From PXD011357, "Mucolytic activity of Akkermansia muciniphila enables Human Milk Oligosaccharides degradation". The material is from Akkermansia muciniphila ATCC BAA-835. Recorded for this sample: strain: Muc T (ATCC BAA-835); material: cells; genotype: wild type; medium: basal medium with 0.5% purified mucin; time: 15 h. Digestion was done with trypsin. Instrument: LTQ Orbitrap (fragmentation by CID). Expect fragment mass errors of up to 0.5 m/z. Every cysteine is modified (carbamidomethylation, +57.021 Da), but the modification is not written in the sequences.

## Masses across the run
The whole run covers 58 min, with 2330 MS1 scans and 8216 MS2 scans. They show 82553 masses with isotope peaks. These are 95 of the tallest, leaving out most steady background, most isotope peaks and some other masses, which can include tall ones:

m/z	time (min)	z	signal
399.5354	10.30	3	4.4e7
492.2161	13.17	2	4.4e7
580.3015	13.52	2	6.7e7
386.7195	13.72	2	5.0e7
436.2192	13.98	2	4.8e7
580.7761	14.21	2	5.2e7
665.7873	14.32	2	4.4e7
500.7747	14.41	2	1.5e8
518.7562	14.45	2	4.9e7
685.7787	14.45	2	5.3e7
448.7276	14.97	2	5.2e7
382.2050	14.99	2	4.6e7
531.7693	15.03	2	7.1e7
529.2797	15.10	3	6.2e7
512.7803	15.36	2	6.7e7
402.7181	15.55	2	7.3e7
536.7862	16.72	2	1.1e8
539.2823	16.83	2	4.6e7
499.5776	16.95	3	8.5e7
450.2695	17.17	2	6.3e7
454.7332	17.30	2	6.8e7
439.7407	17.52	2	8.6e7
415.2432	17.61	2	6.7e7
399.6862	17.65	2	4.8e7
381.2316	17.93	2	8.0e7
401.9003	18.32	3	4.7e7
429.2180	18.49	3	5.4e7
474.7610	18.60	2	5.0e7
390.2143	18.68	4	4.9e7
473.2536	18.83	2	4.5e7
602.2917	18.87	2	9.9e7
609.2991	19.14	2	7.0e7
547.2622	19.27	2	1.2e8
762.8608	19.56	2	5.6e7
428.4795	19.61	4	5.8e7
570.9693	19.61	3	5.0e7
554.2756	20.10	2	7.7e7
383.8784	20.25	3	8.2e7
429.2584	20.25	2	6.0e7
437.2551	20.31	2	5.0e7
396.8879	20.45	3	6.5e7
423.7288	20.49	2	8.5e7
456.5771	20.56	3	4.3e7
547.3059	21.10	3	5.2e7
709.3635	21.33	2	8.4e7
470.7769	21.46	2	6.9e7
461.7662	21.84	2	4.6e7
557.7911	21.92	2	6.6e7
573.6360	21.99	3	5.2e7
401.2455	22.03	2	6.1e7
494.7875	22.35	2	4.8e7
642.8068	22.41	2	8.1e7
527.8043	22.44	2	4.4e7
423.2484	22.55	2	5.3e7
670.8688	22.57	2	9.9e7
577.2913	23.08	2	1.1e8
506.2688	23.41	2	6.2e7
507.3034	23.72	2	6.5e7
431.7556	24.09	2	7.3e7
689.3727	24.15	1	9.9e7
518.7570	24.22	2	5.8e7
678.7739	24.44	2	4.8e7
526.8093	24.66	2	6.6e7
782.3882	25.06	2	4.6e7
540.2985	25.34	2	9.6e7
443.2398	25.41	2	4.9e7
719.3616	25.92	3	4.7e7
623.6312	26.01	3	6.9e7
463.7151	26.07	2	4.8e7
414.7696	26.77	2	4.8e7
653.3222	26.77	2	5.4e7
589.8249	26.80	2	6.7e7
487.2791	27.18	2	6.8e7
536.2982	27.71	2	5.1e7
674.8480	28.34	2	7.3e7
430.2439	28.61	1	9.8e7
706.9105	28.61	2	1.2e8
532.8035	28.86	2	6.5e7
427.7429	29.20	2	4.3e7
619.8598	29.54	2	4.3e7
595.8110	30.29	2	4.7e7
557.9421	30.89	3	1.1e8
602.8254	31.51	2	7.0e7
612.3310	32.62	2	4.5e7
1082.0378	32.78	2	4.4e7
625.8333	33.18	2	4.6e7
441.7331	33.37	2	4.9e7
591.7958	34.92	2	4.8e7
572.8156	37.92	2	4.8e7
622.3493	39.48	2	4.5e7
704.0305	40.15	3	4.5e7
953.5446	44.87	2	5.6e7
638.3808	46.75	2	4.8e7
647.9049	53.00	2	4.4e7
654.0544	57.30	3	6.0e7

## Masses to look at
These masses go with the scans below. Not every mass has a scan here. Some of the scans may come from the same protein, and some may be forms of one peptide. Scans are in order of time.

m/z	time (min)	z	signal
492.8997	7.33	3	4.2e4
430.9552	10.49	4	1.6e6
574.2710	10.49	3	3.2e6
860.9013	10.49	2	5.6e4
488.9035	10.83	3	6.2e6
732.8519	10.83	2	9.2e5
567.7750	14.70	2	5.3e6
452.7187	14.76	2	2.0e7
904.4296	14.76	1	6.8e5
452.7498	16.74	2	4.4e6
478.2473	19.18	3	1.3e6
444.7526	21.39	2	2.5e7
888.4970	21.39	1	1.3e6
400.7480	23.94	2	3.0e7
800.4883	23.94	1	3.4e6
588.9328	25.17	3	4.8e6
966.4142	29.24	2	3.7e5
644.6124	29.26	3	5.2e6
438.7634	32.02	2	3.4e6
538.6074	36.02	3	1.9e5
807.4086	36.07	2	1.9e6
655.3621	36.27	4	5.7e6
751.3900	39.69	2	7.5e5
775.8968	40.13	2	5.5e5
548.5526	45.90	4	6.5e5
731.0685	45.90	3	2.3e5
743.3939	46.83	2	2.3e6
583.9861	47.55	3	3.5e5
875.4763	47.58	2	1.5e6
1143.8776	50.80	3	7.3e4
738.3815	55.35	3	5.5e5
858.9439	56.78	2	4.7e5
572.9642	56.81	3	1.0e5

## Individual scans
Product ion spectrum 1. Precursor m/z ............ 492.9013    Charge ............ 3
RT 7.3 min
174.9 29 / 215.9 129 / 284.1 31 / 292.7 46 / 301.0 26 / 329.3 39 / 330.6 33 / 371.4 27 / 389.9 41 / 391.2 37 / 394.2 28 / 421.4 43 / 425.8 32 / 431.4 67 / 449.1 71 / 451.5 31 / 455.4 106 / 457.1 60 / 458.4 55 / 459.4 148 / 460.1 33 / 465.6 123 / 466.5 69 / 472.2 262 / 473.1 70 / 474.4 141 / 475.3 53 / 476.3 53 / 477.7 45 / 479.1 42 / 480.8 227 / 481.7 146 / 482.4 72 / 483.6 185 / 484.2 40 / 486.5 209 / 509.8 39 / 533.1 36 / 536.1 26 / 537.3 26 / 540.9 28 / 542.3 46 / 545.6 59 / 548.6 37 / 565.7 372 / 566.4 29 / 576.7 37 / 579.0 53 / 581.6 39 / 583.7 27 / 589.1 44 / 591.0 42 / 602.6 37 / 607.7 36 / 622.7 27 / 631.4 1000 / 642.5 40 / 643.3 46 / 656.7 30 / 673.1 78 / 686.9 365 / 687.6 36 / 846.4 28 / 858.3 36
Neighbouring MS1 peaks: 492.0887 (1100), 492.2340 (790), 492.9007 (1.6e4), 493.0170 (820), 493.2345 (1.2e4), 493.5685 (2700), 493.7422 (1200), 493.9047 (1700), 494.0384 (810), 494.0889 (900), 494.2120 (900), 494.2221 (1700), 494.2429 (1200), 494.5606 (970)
Possible peptides:
- NTMSQGAGKQPSDR | 0.99
Protein: Tetratricopeptide TPR_2 repeat protein (Amuc_0544, B2UP12)
Matched peaks: b2 at 215.9, y13(3+) at 455.4, y4 at 474.4, y4 13C at 475.3, y11(2+) at 565.7, y12(2+) at 631.4

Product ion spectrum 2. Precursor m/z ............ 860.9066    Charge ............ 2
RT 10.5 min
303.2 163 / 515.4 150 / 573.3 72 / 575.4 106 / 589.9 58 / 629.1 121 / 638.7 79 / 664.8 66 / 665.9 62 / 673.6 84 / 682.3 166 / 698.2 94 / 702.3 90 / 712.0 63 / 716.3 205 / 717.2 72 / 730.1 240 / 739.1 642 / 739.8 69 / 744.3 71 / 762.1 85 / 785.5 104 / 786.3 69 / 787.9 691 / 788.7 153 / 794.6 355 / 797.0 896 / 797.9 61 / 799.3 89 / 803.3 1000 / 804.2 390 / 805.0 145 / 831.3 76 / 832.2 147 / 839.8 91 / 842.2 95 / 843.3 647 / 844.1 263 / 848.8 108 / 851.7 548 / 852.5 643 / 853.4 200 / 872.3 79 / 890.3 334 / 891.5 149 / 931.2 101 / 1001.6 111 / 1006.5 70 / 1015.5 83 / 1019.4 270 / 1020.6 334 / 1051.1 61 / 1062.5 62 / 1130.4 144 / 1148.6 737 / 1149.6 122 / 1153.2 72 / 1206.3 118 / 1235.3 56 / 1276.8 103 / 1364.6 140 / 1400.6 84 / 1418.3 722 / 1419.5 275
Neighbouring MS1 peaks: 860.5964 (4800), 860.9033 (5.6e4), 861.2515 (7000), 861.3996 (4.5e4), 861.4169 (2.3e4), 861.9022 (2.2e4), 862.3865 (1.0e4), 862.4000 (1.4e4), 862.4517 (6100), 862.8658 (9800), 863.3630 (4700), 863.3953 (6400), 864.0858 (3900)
Possible peptides:
- DELSKEESSSNPDRK | 0.99
Protein: Tetratricopeptide TPR_2 repeat protein (Amuc_0544, B2UP12)
Matched peaks: y2 at 303.2, y4 at 515.4, b5 at 573.3, y5 at 629.1, y11(2+) at 638.7, y12(2+) at 682.3, b6 at 702.3, y6 at 716.3, y6 13C at 717.2, y13(2+) at 739.1, b14(2+) at 787.9, y7 at 803.3, y7 13C at 804.2, b7 at 831.3, prec-18(2+) at 851.7, y8-18 at 872.3, y8 at 890.3, y8 13C at 891.5, y9 at 1019.4, y10-18 at 1130.4, y10 at 1148.6, y10 13C at 1149.6, b11 at 1206.3, y11 at 1276.8, b13-18 at 1400.6

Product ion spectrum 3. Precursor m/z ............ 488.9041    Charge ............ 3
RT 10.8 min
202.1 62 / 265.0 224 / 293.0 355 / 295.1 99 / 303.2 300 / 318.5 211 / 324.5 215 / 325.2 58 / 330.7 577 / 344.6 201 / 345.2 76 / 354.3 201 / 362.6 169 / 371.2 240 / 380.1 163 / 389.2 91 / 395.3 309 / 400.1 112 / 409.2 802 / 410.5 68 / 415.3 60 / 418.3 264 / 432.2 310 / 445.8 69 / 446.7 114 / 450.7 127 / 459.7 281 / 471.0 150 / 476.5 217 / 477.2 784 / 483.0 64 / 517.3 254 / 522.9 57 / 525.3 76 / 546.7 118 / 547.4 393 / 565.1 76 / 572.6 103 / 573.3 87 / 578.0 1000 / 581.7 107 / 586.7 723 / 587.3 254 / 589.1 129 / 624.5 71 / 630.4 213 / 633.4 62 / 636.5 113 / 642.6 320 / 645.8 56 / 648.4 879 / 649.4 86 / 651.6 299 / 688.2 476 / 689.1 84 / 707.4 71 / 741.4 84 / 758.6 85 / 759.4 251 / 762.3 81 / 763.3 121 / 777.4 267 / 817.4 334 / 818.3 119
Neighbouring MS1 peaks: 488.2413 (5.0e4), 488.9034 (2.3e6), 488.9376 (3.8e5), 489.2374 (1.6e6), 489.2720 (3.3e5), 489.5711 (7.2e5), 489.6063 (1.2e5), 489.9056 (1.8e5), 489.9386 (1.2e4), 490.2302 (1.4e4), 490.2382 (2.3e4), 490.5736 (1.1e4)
Possible peptides:
- YEKAPVETDEQR | 0.99
Protein: Tetratricopeptide TPR_2 repeat protein (Amuc_0544, B2UP12)
Matched peaks: b2 at 293.0, y2 at 303.2, b6(2+) at 344.6, y6(2+) at 389.2, b7(2+) at 409.2, y3-17 at 415.3, y3 at 432.2, b8(2+) at 459.7, prec-18(3+) at 483.0, b9(2+) at 517.3, y9(2+) at 522.9, y4 at 547.4, b10(2+) at 581.7, y10(2+) at 586.7, b5 at 589.1, y5-18 at 630.4, b11(2+) at 645.8, y5 at 648.4, y5 13C at 649.4, y11(2+) at 651.6, b6 at 688.2, b6 13C at 689.1, y6 at 777.4, b7 at 817.4, b7 13C at 818.3

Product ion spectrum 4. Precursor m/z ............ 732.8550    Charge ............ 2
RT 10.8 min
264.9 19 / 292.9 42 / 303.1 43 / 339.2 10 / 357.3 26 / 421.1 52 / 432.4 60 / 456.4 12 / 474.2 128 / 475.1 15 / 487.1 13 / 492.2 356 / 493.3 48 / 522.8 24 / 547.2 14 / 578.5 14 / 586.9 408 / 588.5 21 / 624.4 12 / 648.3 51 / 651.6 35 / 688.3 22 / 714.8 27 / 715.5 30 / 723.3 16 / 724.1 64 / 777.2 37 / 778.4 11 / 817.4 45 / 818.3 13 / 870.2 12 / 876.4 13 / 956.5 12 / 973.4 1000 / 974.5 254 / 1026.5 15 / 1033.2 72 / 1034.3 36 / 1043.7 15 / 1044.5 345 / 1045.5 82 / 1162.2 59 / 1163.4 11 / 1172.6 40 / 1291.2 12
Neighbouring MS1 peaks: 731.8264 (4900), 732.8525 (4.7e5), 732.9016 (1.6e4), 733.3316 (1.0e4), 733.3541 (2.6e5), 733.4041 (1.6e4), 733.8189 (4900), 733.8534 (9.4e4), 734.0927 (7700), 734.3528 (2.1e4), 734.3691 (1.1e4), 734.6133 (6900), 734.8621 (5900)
The same neutral mass as scan 3, in a different charge state and at about the same time. The peaks in common include that scan's b2, b6, b7, y2, y5, y6, y9(2+) and y10(2+).
Possible peptides:
- YEKAPVETDEQR | 0.99
Protein: Tetratricopeptide TPR_2 repeat protein (Amuc_0544, B2UP12)
Matched peaks: b2 at 292.9, y2 at 303.1, b3 at 421.1, b4-18 at 474.2, b4 at 492.2, b4 13C at 493.3, y9(2+) at 522.8, y10(2+) at 586.9, y5 at 648.3, b6 at 688.3, y6 at 777.2, y6 13C at 778.4, b7 at 817.4, b7 13C at 818.3, y8 at 973.4, y8 13C at 974.5, b9 at 1033.2, b9 13C at 1034.3, y9 at 1044.5, y9 13C at 1045.5, b10 at 1162.2, b10 13C at 1163.4, y10 at 1172.6

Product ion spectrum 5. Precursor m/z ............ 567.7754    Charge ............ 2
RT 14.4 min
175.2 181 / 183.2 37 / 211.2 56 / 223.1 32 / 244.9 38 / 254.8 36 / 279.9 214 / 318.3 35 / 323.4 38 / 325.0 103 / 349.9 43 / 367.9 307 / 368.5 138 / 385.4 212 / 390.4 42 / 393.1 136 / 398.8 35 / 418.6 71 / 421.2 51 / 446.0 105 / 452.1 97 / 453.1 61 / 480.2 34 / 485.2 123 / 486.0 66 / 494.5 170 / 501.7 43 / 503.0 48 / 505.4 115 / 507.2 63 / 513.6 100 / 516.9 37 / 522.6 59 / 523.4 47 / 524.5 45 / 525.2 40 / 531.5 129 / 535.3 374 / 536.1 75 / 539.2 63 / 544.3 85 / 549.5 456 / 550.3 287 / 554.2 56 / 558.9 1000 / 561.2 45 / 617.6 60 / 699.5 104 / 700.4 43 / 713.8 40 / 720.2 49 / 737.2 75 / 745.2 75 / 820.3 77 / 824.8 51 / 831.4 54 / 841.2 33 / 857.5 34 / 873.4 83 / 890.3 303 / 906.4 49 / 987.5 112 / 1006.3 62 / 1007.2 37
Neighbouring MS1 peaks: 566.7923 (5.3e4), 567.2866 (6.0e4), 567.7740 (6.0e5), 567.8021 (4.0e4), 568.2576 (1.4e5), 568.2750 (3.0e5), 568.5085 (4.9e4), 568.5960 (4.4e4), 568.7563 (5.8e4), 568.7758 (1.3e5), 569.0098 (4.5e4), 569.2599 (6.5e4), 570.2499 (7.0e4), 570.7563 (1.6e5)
Possible peptides:
- FPGVDNDKDK | 0.98
Protein: Tetratricopeptide TPR_2 repeat protein (Amuc_0544, B2UP12)
Matched peaks: y6(2+) at 367.9, y3 at 390.4, y8(2+) at 446.0, y9(2+) at 494.5, y4 at 505.4, prec-18(2+) at 558.9, b8 at 873.4, y8 at 890.3, y9 at 987.5

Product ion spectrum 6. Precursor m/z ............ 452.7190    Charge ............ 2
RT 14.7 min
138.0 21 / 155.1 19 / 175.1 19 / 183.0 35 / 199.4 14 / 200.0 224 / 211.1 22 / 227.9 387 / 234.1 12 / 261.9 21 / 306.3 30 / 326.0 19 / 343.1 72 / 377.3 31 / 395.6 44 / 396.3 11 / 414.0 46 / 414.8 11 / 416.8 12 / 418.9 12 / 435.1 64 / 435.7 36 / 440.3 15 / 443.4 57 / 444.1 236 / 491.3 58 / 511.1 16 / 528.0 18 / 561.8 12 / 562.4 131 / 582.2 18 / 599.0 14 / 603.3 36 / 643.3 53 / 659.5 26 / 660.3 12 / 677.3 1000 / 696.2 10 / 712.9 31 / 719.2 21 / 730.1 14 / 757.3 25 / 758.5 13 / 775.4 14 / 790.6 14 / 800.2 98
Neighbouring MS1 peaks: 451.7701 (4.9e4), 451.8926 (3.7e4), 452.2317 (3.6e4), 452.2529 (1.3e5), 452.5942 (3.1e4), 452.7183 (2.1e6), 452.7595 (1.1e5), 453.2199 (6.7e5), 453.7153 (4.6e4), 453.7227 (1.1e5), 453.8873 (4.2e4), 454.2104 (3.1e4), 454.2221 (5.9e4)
Possible peptides:
- NLDANAMR | 0.99
Protein: Tetratricopeptide TPR_2 repeat protein (Amuc_0544, B2UP12)
Matched peaks: a2 at 200.0, b2-17 at 211.1, b2 at 227.9, y2 at 306.3, b3 at 343.1, y3 at 377.3, y4 at 491.3, y5 at 562.4, y6-18 at 659.5, y6 at 677.3

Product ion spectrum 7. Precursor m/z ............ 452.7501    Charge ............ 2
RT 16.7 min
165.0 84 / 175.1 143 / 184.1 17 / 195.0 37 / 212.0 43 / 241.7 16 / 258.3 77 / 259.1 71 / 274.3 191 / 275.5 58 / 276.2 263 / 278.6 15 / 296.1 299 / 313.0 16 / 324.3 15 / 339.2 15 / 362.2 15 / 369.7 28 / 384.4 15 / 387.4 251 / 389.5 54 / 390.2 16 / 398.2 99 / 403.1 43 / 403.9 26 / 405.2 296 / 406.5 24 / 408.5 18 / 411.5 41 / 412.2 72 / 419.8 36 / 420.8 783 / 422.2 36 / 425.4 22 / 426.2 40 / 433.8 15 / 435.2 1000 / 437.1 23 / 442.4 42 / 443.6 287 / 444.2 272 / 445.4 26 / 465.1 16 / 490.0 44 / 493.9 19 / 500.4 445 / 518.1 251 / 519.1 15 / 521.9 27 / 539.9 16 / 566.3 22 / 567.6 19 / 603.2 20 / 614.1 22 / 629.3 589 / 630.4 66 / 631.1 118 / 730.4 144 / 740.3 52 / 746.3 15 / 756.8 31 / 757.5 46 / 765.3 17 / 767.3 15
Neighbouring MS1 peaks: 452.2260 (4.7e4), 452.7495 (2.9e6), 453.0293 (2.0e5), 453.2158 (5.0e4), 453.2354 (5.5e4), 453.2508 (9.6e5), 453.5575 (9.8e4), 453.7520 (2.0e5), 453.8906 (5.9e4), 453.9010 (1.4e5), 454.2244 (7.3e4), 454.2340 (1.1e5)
Possible peptides:
- M[+15.9949]QEIIVR | 0.99
Protein: Tetratricopeptide TPR_2 repeat protein (Amuc_0544, B2UP12)
Matched peaks: y1 at 175.1, y2 at 274.3, b2 at 276.2, y3 at 387.4, b3 at 405.2, prec-18(2+) at 443.6, y4 at 500.4, y5 at 629.3, y5 13C at 630.4, b6 at 730.4, y6 at 757.5

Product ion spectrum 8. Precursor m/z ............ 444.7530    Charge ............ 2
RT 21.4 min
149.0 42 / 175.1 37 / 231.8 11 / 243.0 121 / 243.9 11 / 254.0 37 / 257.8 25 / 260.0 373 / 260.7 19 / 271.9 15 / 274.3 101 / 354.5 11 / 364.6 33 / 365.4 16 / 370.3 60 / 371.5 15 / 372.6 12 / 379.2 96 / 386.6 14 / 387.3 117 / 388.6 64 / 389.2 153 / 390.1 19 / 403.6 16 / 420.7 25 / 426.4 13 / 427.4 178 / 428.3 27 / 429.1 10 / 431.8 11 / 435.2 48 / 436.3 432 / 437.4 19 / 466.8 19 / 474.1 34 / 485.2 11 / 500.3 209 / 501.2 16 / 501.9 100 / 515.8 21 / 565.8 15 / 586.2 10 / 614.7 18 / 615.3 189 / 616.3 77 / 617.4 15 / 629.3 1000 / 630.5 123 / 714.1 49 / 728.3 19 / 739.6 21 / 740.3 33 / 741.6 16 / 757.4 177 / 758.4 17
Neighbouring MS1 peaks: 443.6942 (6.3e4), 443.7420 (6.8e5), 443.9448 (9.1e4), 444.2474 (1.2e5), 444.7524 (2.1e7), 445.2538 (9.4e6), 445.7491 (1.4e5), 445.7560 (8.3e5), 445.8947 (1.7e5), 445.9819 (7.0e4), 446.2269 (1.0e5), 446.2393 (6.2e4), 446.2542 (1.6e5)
Compared with scan 7, this peptide measures about 15.99 Da lighter. Shared peaks include scan 7's y1, y2, y3, y4, y5 and y6. Shifted by that mass: that scan's b2 to 260.0, b3 to 389.2.
Possible peptides:
- MQEIIVR | 0.99
Protein: Tetratricopeptide TPR_2 repeat protein (Amuc_0544, B2UP12)
Matched peaks: y1 at 175.1, b2-17 at 243.0, b2 at 260.0, y2 at 274.3, y6(2+) at 379.2, y3 at 387.3, b3 at 389.2, b3 13C at 390.1, a4 at 474.1, y4 at 500.3, y4 13C at 501.2, b5 at 615.3, b5 13C at 616.3, y5 at 629.3, y5 13C at 630.5, y6-17 at 740.3, y6 at 757.4, y6 13C at 758.4

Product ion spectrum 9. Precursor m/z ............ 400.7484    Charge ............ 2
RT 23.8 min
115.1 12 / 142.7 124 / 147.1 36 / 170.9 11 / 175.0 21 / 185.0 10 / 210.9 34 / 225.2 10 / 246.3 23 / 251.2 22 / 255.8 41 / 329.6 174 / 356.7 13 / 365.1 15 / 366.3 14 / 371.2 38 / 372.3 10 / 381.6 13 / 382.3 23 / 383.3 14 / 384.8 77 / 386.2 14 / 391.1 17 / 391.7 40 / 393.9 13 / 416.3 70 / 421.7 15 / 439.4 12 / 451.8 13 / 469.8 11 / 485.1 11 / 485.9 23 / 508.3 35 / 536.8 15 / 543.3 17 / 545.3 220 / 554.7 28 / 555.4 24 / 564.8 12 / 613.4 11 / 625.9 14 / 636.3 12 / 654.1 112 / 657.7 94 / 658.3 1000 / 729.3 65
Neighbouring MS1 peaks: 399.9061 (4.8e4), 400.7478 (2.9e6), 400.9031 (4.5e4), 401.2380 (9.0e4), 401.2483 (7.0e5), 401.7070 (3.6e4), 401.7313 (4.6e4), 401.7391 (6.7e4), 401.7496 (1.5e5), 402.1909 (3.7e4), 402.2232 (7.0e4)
Possible peptides:
- AALEGLVK | 0.99
Protein: Tetratricopeptide TPR_2 repeat protein (Amuc_0544, B2UP12)
Matched peaks: b2 at 142.7, y1 at 147.1, y2 at 246.3, y6(2+) at 329.6, prec-18(2+) at 391.7, y4 at 416.3, y5 at 545.3, b6 at 555.4, b7 at 654.1, y6 at 658.3, y7 at 729.3

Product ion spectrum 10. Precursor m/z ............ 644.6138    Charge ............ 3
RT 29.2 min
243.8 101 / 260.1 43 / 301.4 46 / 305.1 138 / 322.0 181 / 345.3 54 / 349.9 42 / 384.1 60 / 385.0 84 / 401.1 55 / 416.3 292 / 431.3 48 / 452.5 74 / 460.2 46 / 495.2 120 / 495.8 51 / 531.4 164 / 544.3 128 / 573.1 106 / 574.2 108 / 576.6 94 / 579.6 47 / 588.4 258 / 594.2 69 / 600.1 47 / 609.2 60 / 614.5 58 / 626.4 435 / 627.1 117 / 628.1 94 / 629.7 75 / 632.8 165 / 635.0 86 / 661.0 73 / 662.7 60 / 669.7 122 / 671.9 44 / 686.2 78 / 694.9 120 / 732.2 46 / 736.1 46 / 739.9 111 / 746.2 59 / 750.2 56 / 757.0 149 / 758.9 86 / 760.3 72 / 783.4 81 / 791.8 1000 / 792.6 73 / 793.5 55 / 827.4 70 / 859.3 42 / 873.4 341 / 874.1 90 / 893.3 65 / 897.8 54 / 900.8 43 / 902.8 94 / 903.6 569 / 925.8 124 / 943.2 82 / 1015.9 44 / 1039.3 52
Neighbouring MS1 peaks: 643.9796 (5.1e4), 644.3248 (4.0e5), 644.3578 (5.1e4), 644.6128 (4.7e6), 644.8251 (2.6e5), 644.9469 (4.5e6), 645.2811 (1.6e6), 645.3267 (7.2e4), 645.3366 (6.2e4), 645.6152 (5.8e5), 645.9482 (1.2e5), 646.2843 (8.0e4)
Possible peptides:
- WYDEYWKDSDQPGSR | 0.99
Protein: Tetratricopeptide TPR_2 repeat protein (Amuc_0544, B2UP12)
Matched peaks: y4 at 416.3, y8(2+) at 431.3, y9(2+) at 495.2, y5 at 544.3, y10(2+) at 588.4, b4 at 594.2, y11(2+) at 669.7, b10(2+) at 694.9, b11(2+) at 758.9, y13(2+) at 791.8, y14(2+) at 873.4

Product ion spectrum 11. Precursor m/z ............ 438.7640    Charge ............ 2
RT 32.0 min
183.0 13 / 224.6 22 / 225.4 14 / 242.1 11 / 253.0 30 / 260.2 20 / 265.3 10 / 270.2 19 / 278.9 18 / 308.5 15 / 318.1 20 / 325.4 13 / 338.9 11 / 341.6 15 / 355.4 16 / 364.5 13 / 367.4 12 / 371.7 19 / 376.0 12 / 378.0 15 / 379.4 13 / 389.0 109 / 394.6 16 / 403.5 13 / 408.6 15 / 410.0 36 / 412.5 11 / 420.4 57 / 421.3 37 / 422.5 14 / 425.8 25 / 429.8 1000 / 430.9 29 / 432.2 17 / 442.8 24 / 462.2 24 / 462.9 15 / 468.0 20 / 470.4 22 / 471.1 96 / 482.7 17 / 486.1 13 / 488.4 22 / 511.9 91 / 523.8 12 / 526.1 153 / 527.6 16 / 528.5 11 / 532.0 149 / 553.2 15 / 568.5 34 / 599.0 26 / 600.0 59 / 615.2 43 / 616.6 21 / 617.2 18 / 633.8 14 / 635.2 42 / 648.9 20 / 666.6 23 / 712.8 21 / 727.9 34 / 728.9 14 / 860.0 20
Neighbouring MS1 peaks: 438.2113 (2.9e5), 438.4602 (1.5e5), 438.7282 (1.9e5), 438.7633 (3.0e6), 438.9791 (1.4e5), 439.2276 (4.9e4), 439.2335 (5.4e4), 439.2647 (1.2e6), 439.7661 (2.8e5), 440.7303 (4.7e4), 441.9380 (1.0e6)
Possible peptides:
- QLFVELK | 0.80
Protein: Tetratricopeptide TPR_2 repeat protein (Amuc_0544, B2UP12), if the peptide is right
Matched peaks: y5(2+) at 318.1, b3 or y3 at 389.0, prec-18(2+) at 429.8, b4-17 or y4-17 at 471.1, y5 at 635.2

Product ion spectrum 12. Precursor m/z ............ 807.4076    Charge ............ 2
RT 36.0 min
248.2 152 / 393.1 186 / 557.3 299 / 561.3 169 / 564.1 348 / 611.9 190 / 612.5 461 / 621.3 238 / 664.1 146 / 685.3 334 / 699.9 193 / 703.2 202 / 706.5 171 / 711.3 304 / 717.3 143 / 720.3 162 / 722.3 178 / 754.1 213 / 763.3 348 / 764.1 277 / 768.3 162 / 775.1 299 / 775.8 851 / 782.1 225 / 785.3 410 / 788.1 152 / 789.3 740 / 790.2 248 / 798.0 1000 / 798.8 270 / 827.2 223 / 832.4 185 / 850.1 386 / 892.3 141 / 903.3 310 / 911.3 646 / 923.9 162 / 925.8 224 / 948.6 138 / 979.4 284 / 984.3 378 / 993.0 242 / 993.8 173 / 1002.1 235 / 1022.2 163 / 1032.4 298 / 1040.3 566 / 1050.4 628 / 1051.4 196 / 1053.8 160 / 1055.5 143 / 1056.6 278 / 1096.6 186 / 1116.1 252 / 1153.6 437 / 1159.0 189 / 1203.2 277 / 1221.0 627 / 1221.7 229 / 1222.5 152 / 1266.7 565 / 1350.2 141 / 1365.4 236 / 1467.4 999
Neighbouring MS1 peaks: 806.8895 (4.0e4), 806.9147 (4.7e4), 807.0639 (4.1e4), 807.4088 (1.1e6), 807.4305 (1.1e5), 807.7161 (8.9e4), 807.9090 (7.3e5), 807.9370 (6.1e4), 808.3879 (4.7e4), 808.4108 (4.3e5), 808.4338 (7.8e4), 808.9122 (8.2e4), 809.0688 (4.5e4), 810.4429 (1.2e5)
Possible peptides:
- M[+15.9949]TVLLEEAVNSYTK | 0.99
Protein: Tetratricopeptide TPR_2 repeat protein (Amuc_0544, B2UP12)
Matched peaks: y2 at 248.2, y3-18 at 393.1, b6-18 at 685.3, b6 at 703.2, y6 at 711.3, y7 at 782.1, prec-18(2+) at 798.0, b7 at 832.4, b8 at 903.3, y8 at 911.3, b9-18 at 984.3, y9 at 1040.3, y10 at 1153.6, y11 at 1266.7, y12 at 1365.4, b13 at 1467.4

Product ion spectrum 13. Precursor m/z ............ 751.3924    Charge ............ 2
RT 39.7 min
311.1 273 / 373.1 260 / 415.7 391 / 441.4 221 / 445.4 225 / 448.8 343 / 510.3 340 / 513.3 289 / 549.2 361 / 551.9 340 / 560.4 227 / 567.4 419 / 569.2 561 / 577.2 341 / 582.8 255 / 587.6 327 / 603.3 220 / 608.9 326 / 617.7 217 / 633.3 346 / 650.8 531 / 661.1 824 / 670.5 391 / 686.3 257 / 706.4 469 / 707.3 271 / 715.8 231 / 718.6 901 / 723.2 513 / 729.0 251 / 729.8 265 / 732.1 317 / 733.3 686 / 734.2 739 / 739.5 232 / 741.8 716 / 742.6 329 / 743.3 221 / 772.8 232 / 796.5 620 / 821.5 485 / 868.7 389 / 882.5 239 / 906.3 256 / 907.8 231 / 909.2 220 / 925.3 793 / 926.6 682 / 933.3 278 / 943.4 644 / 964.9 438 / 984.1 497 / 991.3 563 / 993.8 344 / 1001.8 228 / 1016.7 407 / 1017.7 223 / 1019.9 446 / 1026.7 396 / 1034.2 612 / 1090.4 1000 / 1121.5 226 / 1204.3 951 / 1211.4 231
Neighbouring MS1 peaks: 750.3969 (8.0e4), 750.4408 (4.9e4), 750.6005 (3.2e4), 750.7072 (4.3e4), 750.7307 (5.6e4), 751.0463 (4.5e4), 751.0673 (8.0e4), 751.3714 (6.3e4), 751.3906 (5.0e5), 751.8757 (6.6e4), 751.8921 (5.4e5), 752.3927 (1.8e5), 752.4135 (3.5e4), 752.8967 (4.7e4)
Possible peptides:
- ALINFM[+15.9949]NITGTYK | 0.99
Protein: Tetratricopeptide TPR_2 repeat protein (Amuc_0544, B2UP12)
Matched peaks: y5 at 569.2, b6 at 706.4, b6 13C at 707.3, y12(2+) at 715.8, y7 at 796.5, b8 at 933.3, y8 at 943.4, y9 at 1090.4, y10 at 1204.3

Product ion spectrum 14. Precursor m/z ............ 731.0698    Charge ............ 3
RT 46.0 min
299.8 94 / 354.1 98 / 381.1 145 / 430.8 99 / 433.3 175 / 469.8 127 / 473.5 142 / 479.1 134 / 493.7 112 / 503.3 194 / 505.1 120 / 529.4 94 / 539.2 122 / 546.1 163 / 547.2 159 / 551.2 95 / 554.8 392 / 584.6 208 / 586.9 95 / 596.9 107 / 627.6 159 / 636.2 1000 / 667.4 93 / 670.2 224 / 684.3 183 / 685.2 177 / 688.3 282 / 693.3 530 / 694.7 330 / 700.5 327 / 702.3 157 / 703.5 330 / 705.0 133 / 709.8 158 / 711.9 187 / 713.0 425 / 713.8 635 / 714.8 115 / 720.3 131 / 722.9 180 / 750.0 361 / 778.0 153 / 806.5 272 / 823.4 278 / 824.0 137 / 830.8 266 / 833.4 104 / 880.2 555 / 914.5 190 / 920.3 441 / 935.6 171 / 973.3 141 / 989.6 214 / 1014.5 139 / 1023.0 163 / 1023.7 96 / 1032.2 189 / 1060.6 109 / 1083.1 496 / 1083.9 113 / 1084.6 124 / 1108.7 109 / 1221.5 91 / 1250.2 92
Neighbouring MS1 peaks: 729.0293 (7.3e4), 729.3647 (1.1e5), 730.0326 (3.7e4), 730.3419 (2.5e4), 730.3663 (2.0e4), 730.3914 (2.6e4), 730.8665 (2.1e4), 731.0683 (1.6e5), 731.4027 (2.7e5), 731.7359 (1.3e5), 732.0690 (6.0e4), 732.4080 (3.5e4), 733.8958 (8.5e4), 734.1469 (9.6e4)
Possible peptides:
- LGDKRPAAEAVYNLFINATK | 0.99
Protein: Tetratricopeptide TPR_2 repeat protein (Amuc_0544, B2UP12)
Matched peaks: y4 at 433.3, b9(2+) at 469.8, b10(2+) at 505.1, y5 at 546.1, b11(2+) at 554.8, y11(2+) or b12-18(2+) at 627.6, b12(2+) or y17(3+) at 636.2, b6 at 667.4, b13-18(2+) at 684.3, y6 at 693.3, b7-18 at 720.3, b14(2+) at 750.0, y7 at 806.5, b15(2+) at 823.4, b16(2+) at 880.2, y8 at 920.3, b19(2+) at 1023.0, y9 at 1083.1

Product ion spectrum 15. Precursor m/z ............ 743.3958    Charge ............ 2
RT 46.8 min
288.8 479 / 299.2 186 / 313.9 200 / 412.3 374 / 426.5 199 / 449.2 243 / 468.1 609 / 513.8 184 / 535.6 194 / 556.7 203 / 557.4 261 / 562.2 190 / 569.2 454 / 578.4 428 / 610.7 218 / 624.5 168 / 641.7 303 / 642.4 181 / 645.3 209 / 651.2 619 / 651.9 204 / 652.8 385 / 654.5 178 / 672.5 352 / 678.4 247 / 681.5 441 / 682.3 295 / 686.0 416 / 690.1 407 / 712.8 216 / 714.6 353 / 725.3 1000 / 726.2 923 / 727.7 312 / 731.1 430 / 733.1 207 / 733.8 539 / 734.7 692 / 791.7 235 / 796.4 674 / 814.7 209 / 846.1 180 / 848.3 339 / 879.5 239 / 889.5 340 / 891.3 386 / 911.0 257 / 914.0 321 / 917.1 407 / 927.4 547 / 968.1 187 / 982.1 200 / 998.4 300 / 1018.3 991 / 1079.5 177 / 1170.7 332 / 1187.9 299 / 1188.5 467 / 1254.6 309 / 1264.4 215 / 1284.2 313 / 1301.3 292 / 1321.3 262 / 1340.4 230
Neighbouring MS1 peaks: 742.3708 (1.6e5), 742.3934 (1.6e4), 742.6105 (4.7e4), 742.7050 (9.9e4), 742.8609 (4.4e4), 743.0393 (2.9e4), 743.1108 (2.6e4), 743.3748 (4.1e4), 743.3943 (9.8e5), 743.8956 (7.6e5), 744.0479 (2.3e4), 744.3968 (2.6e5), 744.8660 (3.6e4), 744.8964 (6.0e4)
Relative to scan 13, this peptide measures about 15.99 Da lighter. Recurring here: that scan's y5 and y7. Shifted by that mass: scan 13's b6 to 690.1, y8 to 927.4, y10 to 1188.5.
Possible peptides:
- ALINFMNITGTYK | 0.99
Protein: Tetratricopeptide TPR_2 repeat protein (Amuc_0544, B2UP12)
Matched peaks: b4 at 412.3, y4 at 468.1, y5 at 569.2, y11-18(2+) at 642.4, y11(2+) at 651.2, b6 at 690.1, prec-18(2+) at 734.7, y7 at 796.4, y8 at 927.4, b9 at 1018.3, y10 at 1188.5, y11 at 1301.3

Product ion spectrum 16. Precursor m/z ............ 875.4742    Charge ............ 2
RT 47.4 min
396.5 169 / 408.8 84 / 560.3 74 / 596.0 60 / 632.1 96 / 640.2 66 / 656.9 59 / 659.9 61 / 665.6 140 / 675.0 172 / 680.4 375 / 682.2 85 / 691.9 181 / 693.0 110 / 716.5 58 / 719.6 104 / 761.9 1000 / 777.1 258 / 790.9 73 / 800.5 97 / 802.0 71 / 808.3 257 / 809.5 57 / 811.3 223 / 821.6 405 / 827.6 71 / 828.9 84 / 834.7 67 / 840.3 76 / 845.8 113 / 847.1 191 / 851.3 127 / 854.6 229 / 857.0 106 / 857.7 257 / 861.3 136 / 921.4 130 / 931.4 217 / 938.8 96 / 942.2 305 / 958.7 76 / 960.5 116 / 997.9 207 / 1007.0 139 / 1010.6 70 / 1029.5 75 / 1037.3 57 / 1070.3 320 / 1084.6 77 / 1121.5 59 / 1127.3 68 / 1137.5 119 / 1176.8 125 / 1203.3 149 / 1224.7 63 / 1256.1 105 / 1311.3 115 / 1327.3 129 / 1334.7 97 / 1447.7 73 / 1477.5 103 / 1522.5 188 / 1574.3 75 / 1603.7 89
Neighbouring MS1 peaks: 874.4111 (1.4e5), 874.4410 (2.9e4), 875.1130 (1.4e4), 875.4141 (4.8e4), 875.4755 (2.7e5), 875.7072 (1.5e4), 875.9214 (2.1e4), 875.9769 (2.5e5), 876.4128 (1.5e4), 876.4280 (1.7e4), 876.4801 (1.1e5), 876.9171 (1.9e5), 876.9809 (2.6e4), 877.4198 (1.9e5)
Possible peptides:
- NLPEVLYLQGEAYLK | 0.99
Protein: Tetratricopeptide TPR_2 repeat protein (Amuc_0544, B2UP12)
Matched peaks: y6 at 680.4, y13(2+) at 761.9, y7 at 808.3, y7 13C at 809.5, y8 at 921.4, b8 at 942.2, b9 at 1070.3, b10 at 1127.3, b12 at 1327.3, y13 at 1522.5, b14 at 1603.7

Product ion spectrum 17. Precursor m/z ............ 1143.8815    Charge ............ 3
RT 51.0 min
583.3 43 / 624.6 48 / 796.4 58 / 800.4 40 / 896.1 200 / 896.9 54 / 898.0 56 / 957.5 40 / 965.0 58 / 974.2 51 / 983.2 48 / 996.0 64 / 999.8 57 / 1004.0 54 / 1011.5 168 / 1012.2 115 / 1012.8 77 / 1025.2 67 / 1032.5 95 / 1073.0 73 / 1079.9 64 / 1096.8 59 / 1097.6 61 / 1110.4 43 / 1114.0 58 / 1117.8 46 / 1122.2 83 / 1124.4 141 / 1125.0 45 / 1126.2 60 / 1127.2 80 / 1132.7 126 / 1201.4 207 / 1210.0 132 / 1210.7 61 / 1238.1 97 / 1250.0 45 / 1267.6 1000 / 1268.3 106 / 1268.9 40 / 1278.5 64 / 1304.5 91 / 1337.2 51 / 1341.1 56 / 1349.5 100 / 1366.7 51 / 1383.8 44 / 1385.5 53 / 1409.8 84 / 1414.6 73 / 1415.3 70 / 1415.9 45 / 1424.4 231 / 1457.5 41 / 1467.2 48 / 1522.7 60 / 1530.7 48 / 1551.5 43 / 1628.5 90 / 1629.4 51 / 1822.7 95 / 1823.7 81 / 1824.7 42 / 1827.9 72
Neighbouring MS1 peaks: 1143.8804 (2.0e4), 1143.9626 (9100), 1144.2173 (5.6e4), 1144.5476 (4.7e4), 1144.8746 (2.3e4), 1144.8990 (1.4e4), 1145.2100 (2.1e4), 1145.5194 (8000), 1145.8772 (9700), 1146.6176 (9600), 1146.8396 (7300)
Possible peptides:
- LGMHLAGTSQPEESISYFDEILDPSEPDPVR | 0.50
- LGM[+15.9949]HLAGTSQPEESIAYFDEILDPSEPDPVR | 0.40
Protein: Tetratricopeptide TPR_2 repeat protein (Amuc_0544, B2UP12), if the peptide is right
Matched peaks (best match): y5 at 583.3, y8 or y15(2+) at 896.1, y9 at 1011.5, b19(2+) at 1032.5, b20(2+) at 1096.8, y10 at 1124.4, b22-17(2+) or b22-18(2+) at 1201.4, b22(2+) at 1210.0, b23(2+) at 1267.6, y12-17 at 1349.5, b26(2+) at 1424.4, b15 at 1551.5, y14 or b30(2+) at 1628.5

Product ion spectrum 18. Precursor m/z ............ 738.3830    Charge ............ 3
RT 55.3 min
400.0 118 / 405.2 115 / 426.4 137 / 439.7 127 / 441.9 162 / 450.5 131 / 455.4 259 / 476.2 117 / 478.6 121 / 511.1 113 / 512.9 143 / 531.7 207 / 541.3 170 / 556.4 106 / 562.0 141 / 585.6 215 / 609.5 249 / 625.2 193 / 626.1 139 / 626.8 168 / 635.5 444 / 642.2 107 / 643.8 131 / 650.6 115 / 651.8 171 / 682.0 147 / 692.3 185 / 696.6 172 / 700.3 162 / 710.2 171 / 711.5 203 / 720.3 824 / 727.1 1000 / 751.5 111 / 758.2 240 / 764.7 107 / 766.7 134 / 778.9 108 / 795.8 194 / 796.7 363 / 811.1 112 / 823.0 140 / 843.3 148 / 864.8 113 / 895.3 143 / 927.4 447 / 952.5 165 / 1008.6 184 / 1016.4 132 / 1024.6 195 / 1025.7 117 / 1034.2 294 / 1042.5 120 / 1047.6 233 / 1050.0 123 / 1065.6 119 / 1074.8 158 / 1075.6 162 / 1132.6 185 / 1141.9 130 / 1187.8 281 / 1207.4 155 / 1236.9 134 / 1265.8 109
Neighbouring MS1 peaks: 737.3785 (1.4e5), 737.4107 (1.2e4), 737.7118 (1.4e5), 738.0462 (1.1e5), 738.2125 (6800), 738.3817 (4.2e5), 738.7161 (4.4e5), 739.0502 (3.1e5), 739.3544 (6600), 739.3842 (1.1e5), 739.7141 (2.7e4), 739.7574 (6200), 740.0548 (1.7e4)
Possible peptides:
- QNELDKALINFMNITGTYK | 0.99
Protein: Tetratricopeptide TPR_2 repeat protein (Amuc_0544, B2UP12)
Matched peaks: b11(2+) at 643.8, b13(2+) at 766.7, y7 at 796.7, b14(2+) at 823.0, y8 at 927.4, b17(2+) at 952.5, b18(2+) or y18-18(2+) at 1034.2

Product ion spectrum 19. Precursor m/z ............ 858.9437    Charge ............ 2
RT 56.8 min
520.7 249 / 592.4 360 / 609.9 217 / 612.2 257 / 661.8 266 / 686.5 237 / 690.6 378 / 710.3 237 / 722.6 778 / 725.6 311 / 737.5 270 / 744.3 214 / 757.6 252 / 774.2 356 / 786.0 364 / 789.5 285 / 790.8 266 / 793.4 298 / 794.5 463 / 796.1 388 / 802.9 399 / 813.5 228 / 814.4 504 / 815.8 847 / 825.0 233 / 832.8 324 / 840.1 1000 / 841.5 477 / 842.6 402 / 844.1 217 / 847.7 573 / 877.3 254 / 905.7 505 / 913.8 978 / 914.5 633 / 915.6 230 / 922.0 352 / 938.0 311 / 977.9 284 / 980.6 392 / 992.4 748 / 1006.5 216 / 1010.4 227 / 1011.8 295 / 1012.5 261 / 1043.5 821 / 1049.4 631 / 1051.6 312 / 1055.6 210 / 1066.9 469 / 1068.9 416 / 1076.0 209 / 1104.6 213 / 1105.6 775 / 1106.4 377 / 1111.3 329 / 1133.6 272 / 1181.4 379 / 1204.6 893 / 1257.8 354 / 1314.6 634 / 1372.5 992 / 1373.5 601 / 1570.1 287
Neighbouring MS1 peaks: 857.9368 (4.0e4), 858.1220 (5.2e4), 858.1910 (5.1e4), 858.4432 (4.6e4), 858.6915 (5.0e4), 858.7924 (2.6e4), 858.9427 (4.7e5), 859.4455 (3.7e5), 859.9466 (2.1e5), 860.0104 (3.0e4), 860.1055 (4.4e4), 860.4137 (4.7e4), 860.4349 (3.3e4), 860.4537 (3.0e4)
Possible peptides:
- WSAPAVLAQMDTLWK | 0.99
Protein: Tetratricopeptide TPR_2 repeat protein (Amuc_0544, B2UP12)
Matched peaks: b6 at 612.2, y13(2+) at 722.6, y6 at 793.4, y8 at 992.4, b10 at 1055.6, y9 at 1105.6, y9 13C at 1106.4, y10 at 1204.6, y12 at 1372.5, y12 13C at 1373.5

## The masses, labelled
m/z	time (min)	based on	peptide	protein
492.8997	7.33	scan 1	NTMSQGAGKQPSDR	Tetratricopeptide TPR_2 repeat protein (B2UP12)
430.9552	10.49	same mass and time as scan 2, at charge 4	DELSKEESSSNPDRK	Tetratricopeptide TPR_2 repeat protein (B2UP12)
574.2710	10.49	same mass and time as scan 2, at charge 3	DELSKEESSSNPDRK	Tetratricopeptide TPR_2 repeat protein (B2UP12)
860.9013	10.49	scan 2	DELSKEESSSNPDRK	Tetratricopeptide TPR_2 repeat protein (B2UP12)
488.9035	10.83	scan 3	YEKAPVETDEQR	Tetratricopeptide TPR_2 repeat protein (B2UP12)
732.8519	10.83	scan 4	YEKAPVETDEQR	Tetratricopeptide TPR_2 repeat protein (B2UP12)
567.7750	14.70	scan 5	FPGVDNDKDK	Tetratricopeptide TPR_2 repeat protein (B2UP12)
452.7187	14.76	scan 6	NLDANAMR	Tetratricopeptide TPR_2 repeat protein (B2UP12)
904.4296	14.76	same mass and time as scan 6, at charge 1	NLDANAMR	Tetratricopeptide TPR_2 repeat protein (B2UP12)
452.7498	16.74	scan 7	M[+15.9949]QEIIVR	Tetratricopeptide TPR_2 repeat protein (B2UP12)
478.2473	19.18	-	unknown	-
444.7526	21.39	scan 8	MQEIIVR	Tetratricopeptide TPR_2 repeat protein (B2UP12)
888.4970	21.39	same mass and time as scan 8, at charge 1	MQEIIVR	Tetratricopeptide TPR_2 repeat protein (B2UP12)
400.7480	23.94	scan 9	AALEGLVK	Tetratricopeptide TPR_2 repeat protein (B2UP12)
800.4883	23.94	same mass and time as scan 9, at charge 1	AALEGLVK	Tetratricopeptide TPR_2 repeat protein (B2UP12)
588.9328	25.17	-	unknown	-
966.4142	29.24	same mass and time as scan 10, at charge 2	WYDEYWKDSDQPGSR	Tetratricopeptide TPR_2 repeat protein (B2UP12)
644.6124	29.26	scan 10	WYDEYWKDSDQPGSR	Tetratricopeptide TPR_2 repeat protein (B2UP12)
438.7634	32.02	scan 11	QLFVELK (uncertain)	Tetratricopeptide TPR_2 repeat protein (B2UP12), if the peptide is right
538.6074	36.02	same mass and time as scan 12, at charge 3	M[+15.9949]TVLLEEAVNSYTK	Tetratricopeptide TPR_2 repeat protein (B2UP12)
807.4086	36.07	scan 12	M[+15.9949]TVLLEEAVNSYTK	Tetratricopeptide TPR_2 repeat protein (B2UP12)
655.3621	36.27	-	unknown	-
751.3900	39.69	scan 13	ALINFM[+15.9949]NITGTYK	Tetratricopeptide TPR_2 repeat protein (B2UP12)
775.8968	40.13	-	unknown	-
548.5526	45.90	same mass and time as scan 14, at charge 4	LGDKRPAAEAVYNLFINATK	Tetratricopeptide TPR_2 repeat protein (B2UP12)
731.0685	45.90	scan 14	LGDKRPAAEAVYNLFINATK	Tetratricopeptide TPR_2 repeat protein (B2UP12)
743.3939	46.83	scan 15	ALINFMNITGTYK	Tetratricopeptide TPR_2 repeat protein (B2UP12)
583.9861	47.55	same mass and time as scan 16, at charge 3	NLPEVLYLQGEAYLK	Tetratricopeptide TPR_2 repeat protein (B2UP12)
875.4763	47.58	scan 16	NLPEVLYLQGEAYLK	Tetratricopeptide TPR_2 repeat protein (B2UP12)
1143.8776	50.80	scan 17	LGMHLAGTSQPEESISYFDEILDPSEPDPVR (only a guess)	Tetratricopeptide TPR_2 repeat protein (B2UP12), if the peptide is right
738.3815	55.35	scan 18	QNELDKALINFMNITGTYK	Tetratricopeptide TPR_2 repeat protein (B2UP12)
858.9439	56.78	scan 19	WSAPAVLAQMDTLWK	Tetratricopeptide TPR_2 repeat protein (B2UP12)
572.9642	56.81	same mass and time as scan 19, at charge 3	WSAPAVLAQMDTLWK	Tetratricopeptide TPR_2 repeat protein (B2UP12)

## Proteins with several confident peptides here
- Scans 1, 2, 3, 4, 5, 6, 7, 8, 9, 10, 12, 13, 14, 15, 16, 18 and 19: 14 peptides of Tetratricopeptide TPR_2 repeat protein (Amuc_0544, B2UP12). These scans cover residues 609-628, 653-667, 694-700, 709-722, 734-741, 747-756, 774-785, 789-796, 890-904, 942-975, 980-994 and 996-1009 of its 1077 residues. Scans 11 and 17 may belong here too.